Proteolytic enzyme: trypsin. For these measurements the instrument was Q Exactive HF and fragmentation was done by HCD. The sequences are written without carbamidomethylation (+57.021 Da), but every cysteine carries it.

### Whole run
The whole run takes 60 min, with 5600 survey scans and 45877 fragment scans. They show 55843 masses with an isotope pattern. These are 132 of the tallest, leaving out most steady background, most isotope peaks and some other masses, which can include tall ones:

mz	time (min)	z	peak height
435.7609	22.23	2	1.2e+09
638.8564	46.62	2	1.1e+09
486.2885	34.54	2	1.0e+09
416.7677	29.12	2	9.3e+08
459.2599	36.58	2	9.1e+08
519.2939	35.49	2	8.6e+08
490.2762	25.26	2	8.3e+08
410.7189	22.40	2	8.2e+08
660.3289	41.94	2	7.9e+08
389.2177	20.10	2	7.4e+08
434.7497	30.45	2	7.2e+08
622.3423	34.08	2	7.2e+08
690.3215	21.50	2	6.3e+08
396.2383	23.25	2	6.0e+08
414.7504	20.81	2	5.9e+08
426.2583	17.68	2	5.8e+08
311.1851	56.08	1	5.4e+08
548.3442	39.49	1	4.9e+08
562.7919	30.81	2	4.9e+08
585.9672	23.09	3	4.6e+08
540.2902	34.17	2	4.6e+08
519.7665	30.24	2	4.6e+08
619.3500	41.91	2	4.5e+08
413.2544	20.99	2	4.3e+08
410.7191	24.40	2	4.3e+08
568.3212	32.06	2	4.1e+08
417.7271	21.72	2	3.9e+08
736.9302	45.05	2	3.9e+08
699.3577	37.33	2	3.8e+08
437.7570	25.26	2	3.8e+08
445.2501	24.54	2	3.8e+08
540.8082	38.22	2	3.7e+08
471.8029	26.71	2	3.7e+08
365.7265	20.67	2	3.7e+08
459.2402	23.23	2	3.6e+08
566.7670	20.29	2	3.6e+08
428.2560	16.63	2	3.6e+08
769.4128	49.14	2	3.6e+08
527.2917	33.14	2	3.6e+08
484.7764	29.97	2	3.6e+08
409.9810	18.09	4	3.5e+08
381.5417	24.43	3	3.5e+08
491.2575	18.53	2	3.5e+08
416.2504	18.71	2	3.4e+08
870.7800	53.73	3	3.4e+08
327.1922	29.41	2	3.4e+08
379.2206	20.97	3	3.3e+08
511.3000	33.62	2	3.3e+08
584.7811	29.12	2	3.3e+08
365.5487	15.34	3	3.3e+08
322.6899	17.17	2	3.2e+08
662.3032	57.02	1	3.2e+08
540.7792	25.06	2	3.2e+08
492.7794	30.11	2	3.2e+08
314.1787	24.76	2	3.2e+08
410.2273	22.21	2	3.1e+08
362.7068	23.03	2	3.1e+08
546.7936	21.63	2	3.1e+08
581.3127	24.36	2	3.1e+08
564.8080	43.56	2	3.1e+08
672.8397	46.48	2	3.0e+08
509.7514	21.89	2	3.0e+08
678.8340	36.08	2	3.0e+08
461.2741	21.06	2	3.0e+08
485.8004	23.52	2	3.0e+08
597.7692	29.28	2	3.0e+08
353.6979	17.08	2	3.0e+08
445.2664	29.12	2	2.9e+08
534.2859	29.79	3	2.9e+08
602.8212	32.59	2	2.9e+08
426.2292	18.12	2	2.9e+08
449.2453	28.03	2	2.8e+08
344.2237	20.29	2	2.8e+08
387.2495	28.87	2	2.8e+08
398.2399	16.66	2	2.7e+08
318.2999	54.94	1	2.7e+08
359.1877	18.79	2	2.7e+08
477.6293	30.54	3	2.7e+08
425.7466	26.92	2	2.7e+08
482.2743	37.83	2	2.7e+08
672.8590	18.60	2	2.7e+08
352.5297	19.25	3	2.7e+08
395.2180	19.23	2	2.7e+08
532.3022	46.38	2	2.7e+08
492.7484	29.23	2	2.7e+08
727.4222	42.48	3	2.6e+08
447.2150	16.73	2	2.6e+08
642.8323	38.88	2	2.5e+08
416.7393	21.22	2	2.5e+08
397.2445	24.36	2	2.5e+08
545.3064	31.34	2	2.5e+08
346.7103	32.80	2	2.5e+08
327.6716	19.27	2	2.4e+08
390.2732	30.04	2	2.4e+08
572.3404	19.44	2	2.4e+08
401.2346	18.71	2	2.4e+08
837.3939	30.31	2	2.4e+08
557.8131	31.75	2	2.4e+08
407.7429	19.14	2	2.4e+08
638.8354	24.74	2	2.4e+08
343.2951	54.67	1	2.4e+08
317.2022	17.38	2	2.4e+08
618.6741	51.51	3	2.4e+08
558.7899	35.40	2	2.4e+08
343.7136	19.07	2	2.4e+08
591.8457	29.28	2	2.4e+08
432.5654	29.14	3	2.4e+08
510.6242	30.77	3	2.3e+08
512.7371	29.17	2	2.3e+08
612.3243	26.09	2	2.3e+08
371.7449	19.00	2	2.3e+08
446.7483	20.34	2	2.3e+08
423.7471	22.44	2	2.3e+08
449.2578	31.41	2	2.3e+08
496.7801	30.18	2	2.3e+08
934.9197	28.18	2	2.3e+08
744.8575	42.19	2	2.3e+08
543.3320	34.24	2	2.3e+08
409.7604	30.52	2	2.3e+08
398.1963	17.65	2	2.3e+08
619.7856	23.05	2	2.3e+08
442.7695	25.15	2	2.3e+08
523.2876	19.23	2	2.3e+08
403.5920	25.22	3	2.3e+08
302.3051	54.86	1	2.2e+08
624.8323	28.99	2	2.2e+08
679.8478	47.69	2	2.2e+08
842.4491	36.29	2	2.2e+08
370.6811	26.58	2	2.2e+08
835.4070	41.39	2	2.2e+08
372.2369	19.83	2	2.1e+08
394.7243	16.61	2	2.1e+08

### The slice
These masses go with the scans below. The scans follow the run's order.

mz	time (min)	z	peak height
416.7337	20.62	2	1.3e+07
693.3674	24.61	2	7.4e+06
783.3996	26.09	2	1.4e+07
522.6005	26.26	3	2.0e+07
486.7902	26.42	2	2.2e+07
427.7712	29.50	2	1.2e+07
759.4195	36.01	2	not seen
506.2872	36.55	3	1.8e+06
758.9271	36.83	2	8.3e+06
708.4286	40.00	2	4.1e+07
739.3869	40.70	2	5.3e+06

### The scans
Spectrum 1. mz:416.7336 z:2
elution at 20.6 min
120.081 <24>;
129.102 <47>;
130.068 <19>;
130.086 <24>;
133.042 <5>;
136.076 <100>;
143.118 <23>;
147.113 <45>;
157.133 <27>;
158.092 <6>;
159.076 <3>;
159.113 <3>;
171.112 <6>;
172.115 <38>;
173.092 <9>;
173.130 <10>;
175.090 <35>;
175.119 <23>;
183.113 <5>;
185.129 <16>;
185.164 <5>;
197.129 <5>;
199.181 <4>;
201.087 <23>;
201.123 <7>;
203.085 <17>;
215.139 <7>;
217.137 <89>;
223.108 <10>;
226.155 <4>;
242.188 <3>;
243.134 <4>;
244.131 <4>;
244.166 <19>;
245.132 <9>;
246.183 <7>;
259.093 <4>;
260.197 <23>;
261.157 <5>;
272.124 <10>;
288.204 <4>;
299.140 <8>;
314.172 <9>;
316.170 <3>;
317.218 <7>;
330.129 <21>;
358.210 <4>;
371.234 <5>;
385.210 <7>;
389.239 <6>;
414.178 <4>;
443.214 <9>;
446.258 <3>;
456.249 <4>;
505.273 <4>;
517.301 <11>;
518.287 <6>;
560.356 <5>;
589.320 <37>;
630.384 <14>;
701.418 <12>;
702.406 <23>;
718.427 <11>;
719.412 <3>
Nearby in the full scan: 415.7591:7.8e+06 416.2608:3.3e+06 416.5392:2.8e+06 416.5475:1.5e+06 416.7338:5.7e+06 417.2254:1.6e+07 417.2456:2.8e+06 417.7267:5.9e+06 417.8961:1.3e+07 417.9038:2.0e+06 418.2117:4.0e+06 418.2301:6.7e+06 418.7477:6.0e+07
Best hit: MALAEAVK - 0.99
Peak labels: 129.102 [y1-H2O] | 130.086 [y1-NH3] | 147.113 [y1] | 175.090 [a2] | 203.085 [b2] | 246.183 [y2] | 316.170 [b3] | 317.218 [y3] | 446.258 [y4] | 517.301 [y5] | 630.384 [y6] | 701.418 [y7]

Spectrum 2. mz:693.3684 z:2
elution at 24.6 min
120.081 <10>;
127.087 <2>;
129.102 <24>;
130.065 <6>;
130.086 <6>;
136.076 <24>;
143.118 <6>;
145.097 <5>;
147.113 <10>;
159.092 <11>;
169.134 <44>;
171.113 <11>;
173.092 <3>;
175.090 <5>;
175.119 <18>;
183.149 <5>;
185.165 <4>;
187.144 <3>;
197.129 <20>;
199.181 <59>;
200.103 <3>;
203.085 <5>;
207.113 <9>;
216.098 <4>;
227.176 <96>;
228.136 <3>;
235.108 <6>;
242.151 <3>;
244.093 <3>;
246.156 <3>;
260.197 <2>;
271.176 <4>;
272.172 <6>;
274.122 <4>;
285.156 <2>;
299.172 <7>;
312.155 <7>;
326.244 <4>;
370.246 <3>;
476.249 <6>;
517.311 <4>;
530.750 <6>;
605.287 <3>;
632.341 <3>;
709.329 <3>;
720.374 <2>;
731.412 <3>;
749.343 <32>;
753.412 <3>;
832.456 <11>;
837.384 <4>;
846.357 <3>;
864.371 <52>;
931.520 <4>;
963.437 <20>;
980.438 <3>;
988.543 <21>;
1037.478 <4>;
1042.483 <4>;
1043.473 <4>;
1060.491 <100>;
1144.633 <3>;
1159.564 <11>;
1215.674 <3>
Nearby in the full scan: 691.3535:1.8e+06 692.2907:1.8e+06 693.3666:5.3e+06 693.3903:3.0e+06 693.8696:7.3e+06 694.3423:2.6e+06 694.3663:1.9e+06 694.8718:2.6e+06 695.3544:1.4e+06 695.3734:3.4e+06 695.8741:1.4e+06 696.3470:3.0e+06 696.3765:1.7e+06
Best hit: ILVPVDGSETAER - 0.99
Peak labels: 145.097 [internal-TA-CO] | 169.134 [internal-VP-CO] | 173.092 [internal-TA] | 175.119 [y1] | 197.129 [internal-VP] | 199.181 [a2] | 227.176 [b2] | 312.155 [internal-PVD] | 326.244 [b3] | 476.249 [y4] | 530.750 [y10++] | 605.287 [y5] | 749.343 [y7] | 846.357 [y8-H2O] | 864.371 [y8] | 963.437 [y9] | 1042.483 [y10-H2O] | 1043.473 [y10-NH3] | 1060.491 [y10] | 1159.564 [y11]

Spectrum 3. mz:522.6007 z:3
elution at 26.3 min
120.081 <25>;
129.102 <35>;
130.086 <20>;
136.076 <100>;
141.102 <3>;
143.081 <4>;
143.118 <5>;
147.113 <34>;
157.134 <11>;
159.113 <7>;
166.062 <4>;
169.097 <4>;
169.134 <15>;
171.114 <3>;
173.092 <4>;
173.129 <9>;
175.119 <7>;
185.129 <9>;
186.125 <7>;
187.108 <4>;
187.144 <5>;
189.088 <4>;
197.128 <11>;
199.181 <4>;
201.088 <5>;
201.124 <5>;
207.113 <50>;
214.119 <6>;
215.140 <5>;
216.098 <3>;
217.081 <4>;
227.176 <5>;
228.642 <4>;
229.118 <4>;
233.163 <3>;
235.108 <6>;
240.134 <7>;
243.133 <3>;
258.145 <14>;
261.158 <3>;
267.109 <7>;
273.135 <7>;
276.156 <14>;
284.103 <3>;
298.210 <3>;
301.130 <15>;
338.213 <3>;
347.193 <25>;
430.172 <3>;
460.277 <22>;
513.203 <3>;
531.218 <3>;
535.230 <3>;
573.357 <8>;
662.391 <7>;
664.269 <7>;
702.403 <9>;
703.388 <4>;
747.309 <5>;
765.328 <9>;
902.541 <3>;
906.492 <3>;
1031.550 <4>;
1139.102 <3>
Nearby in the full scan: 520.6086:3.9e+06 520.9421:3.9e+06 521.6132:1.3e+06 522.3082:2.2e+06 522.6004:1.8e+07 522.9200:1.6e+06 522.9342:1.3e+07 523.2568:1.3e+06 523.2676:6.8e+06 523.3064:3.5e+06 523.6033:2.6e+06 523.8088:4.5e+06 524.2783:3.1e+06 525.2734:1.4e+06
Best hit: AYYHETVEILAEK - 0.99
Peak labels: 129.102 [y1-H2O] | 130.086 [y1-NH3] | 136.076 [immonium Y] | 147.113 [y1] | 157.134 [internal-LA-CO] | 173.092 [internal-AE-CO] | 173.129 [internal-TV-CO] | 185.129 [internal-LA] | 199.181 [internal-IL-CO] | 201.088 [internal-AE] | 201.124 [internal-TV] | 207.113 [a2] | 215.140 [internal-EI-CO] | 227.176 [internal-IL] | 229.118 [internal-VE] | 235.108 [b2] | 243.133 [internal-EI] | 258.145 [y2-H2O] | 267.109 [internal-HE] | 273.135 [internal-YH-CO] | 276.156 [y2] | 298.210 [internal-ILA] | 301.130 [internal-YH] | 347.193 [y3] | 430.172 [internal-YHE] | 460.277 [y4] | 531.218 [internal-YHET] | 535.230 [b4] | 573.357 [y5] | 664.269 [b5] | 702.403 [y6] | 747.309 [b6-H2O] | 765.328 [b6] | 1031.550 [y9]

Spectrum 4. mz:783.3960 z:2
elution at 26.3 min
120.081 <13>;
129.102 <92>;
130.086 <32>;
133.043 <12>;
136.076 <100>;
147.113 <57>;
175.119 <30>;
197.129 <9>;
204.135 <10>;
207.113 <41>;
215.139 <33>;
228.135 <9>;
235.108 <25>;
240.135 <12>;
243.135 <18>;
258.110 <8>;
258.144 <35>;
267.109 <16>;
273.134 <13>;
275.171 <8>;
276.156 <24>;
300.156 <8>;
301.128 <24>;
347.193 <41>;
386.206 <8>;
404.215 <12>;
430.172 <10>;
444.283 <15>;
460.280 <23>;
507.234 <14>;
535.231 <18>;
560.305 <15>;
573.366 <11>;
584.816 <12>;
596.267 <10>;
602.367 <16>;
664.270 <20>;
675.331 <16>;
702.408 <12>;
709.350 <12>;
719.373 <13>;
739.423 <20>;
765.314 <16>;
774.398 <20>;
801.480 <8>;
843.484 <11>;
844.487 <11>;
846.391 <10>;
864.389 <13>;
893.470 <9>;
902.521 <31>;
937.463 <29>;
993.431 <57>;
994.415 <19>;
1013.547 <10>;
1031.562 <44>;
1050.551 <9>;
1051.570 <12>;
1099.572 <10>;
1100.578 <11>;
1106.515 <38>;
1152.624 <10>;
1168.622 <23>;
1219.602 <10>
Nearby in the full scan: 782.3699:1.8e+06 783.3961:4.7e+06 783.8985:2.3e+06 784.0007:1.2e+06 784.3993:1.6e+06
The same neutral mass as scan 3, at another charge and at about the same time. The peaks in common include that scan's b6, y1, y2, y3, y4, y5, y6 and y9.
Best hit: AYYHETVEILAEK - 0.99
Peak labels: 129.102 [y1-H2O] | 130.086 [y1-NH3] | 136.076 [immonium Y] | 147.113 [y1] | 207.113 [a2] | 215.139 [internal-EI-CO] | 235.108 [b2] | 243.135 [internal-EI] | 258.144 [y2-H2O] | 267.109 [internal-HE] | 273.134 [internal-YH-CO] | 276.156 [y2] | 301.128 [internal-YH] | 347.193 [y3] | 430.172 [internal-YHE] | 460.280 [y4] | 507.234 [a4] | 535.231 [b4] | 573.366 [y5] | 584.816 [y10++] | 664.270 [b5] | 702.408 [y6] | 765.314 [b6] | 774.398 [p-H2O++] | 801.480 [y7] | 864.389 [b7] | 902.521 [y8] | 993.431 [b8] | 1013.547 [y9-H2O] | 1031.562 [y9] | 1106.515 [b9] | 1168.622 [y10] | 1219.602 [b10]

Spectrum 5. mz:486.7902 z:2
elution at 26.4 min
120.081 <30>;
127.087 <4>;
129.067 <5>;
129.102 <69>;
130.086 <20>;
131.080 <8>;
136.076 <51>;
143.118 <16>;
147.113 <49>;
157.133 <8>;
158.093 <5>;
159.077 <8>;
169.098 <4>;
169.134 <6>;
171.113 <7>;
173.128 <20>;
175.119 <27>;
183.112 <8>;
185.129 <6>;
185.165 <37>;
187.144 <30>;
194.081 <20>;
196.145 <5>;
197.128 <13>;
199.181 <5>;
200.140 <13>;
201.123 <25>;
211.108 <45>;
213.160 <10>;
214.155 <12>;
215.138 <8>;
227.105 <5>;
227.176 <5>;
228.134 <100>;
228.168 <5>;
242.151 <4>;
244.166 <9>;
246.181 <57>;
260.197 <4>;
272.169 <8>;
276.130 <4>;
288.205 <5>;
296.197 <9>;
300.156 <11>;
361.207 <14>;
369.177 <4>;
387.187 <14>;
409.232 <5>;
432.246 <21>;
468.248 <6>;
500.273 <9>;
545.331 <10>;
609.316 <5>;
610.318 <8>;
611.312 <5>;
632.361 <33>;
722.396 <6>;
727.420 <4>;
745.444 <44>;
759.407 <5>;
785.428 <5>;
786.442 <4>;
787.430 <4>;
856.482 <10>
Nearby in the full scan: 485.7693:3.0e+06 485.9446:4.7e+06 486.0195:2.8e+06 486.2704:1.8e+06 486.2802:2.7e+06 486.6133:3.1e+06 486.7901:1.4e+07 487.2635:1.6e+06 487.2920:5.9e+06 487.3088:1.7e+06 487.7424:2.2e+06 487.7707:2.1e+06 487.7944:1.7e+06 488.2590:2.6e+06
Best hit: VQISIADVK - 0.99
Peak labels: 129.102 [y1-H2O] | 130.086 [y1-NH3] | 147.113 [y1] | 157.133 [internal-IA-CO] | 173.128 [internal-IS-CO] | 183.112 [internal-IS-H2O] | 185.129 [internal-IA] | 200.140 [a2] | 201.123 [internal-IS] | 211.108 [b2-NH3] | 214.155 [internal-QI-CO] | 228.134 [b2] | 242.151 [internal-QI] | 246.181 [y2] | 300.156 [internal-IAD] | 361.207 [y3] | 387.187 [internal-SIAD] | 432.246 [y4] | 545.331 [y5] | 632.361 [y6] | 745.444 [y7] | 856.482 [y8-NH3]

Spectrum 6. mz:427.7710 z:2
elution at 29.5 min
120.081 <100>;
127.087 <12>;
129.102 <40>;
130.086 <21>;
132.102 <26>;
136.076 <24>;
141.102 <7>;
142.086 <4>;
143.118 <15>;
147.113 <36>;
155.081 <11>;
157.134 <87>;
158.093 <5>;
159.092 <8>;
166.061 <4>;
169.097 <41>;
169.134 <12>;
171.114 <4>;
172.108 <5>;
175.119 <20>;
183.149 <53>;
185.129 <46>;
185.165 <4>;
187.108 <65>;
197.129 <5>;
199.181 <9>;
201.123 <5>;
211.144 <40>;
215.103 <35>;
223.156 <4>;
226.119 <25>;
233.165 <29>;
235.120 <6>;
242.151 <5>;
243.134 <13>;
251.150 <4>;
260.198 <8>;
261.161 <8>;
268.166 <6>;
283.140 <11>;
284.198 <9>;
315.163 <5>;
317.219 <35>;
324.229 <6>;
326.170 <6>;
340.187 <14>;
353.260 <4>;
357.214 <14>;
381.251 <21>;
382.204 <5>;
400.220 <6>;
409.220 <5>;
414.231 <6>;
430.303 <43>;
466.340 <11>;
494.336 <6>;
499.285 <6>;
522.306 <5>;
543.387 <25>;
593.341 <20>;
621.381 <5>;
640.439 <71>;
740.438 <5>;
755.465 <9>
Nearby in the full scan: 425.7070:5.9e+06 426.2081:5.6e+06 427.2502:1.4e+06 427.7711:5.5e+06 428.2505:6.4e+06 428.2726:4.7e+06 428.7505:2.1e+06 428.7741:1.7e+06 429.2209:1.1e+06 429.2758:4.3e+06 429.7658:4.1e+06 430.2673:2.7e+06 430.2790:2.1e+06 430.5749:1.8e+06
Best hit: VDPLIGLK - 0.99
Peak labels: 129.102 [y1-H2O] | 130.086 [y1-NH3] | 147.113 [y1] | 187.108 [a2] | 215.103 [b2] | 260.198 [y2] | 284.198 [internal-LIG] | 317.219 [y3] | 324.229 [internal-PLI] | 326.170 [internal-DPL] | 381.251 [internal-PLIG] | 430.303 [y4] | 494.336 [internal-PLIGL] | 543.387 [y5] | 640.439 [y6] | 755.465 [y7]

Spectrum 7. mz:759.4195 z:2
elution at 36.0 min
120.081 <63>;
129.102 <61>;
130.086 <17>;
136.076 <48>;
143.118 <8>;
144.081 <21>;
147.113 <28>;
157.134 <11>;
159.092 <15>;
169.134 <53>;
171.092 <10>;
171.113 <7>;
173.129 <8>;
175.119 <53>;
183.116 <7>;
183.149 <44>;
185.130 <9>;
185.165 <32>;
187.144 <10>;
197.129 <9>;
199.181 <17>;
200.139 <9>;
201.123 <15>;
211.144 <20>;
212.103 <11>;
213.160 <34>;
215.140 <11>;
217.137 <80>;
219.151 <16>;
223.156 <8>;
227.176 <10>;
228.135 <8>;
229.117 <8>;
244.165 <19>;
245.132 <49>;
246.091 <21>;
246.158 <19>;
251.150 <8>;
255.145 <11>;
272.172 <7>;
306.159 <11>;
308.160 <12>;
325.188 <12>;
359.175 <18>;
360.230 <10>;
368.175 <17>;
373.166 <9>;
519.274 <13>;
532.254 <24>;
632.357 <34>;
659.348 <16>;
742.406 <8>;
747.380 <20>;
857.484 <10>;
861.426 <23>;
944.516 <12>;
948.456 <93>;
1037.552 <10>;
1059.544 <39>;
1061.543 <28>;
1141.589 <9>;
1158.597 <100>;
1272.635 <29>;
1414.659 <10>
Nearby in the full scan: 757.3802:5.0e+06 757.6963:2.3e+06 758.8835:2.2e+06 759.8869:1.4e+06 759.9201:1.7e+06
Best hit: LVFVN[+0.9840]SVVGGAIDAR - 0.99
Peak labels: 120.081 [immonium F] | 175.119 [y1] | 185.165 [a2] | 213.160 [b2] | 246.158 [y2] | 360.230 [b3] | 659.348 [y7] | 857.484 [y9] | 944.516 [y10] | 1059.544 [y11] | 1141.589 [y12-NH3]

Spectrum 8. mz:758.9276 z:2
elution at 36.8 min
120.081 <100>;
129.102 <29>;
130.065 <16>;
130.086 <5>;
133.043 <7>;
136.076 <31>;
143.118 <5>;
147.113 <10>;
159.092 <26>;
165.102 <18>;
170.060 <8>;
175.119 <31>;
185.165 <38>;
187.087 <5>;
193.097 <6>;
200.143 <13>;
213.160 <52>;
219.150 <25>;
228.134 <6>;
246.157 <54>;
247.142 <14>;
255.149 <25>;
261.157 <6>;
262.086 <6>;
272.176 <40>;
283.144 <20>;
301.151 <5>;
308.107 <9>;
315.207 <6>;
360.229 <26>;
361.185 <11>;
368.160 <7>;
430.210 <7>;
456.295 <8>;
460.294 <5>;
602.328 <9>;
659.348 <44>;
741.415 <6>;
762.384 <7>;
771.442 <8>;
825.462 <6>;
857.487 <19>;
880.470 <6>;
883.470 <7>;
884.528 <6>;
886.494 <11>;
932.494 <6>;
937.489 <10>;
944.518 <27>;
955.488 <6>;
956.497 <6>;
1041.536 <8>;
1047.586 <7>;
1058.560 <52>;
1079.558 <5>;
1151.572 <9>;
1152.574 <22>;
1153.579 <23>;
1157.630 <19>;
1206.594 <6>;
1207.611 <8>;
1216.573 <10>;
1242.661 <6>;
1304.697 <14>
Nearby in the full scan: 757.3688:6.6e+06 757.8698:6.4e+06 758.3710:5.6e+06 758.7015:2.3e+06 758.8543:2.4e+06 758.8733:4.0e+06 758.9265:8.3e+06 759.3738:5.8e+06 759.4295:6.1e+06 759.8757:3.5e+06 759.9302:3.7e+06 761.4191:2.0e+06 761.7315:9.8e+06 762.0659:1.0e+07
Relative to scan 7, this peptide measures about 0.98 Da lighter. Recurring here: scan 7's b2, b3, y1, y2, y7, y9 and y10. Moved by the same mass: scan 7's y11 to 1058.560.
Best hit: LVFVNSVVGGAIDAR - 0.99
Peak labels: 120.081 [immonium F] | 175.119 [y1] | 185.165 [a2] | 213.160 [b2] | 246.157 [y2] | 301.151 [internal-VNS] | 360.229 [b3] | 361.185 [y3] | 602.328 [y6] | 659.348 [y7] | 857.487 [y9] | 944.518 [y10] | 1041.536 [y11-NH3] | 1058.560 [y11] | 1157.630 [y12] | 1304.697 [y13]

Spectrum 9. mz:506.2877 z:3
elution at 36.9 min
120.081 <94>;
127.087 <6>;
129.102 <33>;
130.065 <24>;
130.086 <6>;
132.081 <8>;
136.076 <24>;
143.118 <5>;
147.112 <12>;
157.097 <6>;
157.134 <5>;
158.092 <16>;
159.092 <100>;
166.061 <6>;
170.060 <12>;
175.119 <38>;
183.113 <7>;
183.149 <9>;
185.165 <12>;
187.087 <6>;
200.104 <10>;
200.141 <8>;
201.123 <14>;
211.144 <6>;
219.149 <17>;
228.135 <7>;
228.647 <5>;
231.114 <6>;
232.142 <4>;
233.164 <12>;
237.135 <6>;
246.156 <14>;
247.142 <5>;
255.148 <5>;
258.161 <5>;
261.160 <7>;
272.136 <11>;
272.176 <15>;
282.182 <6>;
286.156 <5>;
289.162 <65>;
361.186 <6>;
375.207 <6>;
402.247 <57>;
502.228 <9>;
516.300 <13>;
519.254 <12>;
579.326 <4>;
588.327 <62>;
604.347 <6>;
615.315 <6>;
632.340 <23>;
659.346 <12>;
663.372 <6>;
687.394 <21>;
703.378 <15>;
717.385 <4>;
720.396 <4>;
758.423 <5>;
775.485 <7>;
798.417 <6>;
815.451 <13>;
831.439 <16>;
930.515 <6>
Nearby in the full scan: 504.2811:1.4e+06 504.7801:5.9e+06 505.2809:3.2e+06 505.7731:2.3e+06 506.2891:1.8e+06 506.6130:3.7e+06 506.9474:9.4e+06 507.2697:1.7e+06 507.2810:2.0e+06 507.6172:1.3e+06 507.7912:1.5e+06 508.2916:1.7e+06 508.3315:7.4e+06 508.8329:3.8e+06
The same neutral mass as scan 8, in a different charge state and at about the same time. Shared peaks include that scan's y1, y2, y3 and y7.
Best hit: LVFVNSVVGGAIDAR - 0.90
Peak labels: 120.081 [immonium F] | 158.092 [y1-NH3] | 175.119 [y1] | 185.165 [a2] | 246.156 [y2] | 361.186 [y3] | 579.326 [y12++] | 659.346 [y7] | 758.423 [y8]

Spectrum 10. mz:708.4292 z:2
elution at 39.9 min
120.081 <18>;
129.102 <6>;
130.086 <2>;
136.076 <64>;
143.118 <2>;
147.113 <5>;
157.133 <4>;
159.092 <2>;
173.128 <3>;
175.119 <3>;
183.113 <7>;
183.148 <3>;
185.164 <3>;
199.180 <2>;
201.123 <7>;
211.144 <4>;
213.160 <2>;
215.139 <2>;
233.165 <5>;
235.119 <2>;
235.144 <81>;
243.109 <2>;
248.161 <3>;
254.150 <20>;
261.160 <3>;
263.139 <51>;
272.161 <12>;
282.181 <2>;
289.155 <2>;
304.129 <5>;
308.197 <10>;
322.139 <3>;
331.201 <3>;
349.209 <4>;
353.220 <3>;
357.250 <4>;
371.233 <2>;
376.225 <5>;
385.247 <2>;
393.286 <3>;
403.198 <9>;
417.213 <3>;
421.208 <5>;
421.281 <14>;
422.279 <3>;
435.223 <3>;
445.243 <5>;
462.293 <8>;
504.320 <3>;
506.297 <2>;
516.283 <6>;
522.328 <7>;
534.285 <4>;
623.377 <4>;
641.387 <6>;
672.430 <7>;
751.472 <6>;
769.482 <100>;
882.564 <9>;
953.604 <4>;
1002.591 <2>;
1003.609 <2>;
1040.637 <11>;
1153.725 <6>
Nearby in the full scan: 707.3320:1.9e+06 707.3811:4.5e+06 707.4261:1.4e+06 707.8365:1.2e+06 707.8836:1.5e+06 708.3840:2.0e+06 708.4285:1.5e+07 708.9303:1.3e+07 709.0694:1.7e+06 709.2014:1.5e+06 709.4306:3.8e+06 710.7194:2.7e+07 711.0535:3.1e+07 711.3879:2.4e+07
Best hit: YVISAIPPILTTK - 0.99
Peak labels: 129.102 [y1-H2O] | 130.086 [y1-NH3] | 136.076 [immonium Y] | 147.113 [y1] | 173.128 [internal-IS-CO] | 183.113 [internal-IS-H2O] | 183.148 [internal-IP-CO] | 185.164 [internal-VI-CO] | 201.123 [internal-IS] | 211.144 [internal-IP] | 213.160 [internal-VI] | 215.139 [internal-LT] | 235.144 [a2] | 248.161 [y2] | 254.150 [internal-ISA-H2O] | 263.139 [b2] | 272.161 [internal-ISA] | 282.181 [internal-AIP] | 308.197 [internal-IPP] | 331.201 [y3-H2O] | 349.209 [y3] | 376.225 [b3] | 385.247 [y7++] | 421.281 [internal-IPPI] | 445.243 [b4-H2O] | 462.293 [y4] | 516.283 [b5-H2O] | 522.328 [internal-PPILT] | 623.377 [internal-PPILTT] | 672.430 [y6] | 751.472 [y7-H2O] | 769.482 [y7] | 882.564 [y8] | 953.604 [y9] | 1040.637 [y10] | 1153.725 [y11]

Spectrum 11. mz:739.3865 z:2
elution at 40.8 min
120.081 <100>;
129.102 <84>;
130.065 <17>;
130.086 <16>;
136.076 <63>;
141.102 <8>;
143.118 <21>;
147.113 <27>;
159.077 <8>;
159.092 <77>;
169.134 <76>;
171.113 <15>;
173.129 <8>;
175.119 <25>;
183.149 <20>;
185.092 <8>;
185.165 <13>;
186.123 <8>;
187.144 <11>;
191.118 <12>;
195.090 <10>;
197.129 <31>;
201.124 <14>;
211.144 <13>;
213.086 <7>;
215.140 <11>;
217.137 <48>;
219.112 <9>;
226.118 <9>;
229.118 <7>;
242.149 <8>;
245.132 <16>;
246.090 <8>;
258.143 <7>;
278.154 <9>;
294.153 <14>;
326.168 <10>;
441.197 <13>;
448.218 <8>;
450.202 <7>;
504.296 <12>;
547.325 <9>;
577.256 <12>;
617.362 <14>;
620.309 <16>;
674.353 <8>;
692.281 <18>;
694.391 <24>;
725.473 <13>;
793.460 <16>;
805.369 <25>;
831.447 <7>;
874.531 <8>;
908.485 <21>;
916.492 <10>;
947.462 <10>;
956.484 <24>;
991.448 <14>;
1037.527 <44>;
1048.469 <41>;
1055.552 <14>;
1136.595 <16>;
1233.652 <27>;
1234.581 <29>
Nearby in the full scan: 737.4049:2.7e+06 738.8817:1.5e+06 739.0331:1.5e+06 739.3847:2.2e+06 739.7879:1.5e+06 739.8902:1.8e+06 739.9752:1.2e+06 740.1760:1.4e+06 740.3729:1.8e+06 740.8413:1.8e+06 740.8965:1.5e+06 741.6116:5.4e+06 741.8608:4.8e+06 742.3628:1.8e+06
Best hit: unidentified

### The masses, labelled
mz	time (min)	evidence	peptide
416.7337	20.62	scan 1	MALAEAVK
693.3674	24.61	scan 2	ILVPVDGSETAER
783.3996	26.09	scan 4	AYYHETVEILAEK
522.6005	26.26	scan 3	AYYHETVEILAEK
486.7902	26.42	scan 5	VQISIADVK
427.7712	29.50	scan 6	VDPLIGLK
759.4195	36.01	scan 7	LVFVN[+0.9840]SVVGGAIDAR
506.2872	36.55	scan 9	LVFVNSVVGGAIDAR
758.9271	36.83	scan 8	LVFVNSVVGGAIDAR
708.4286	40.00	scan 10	YVISAIPPILTTK
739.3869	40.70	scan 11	unassigned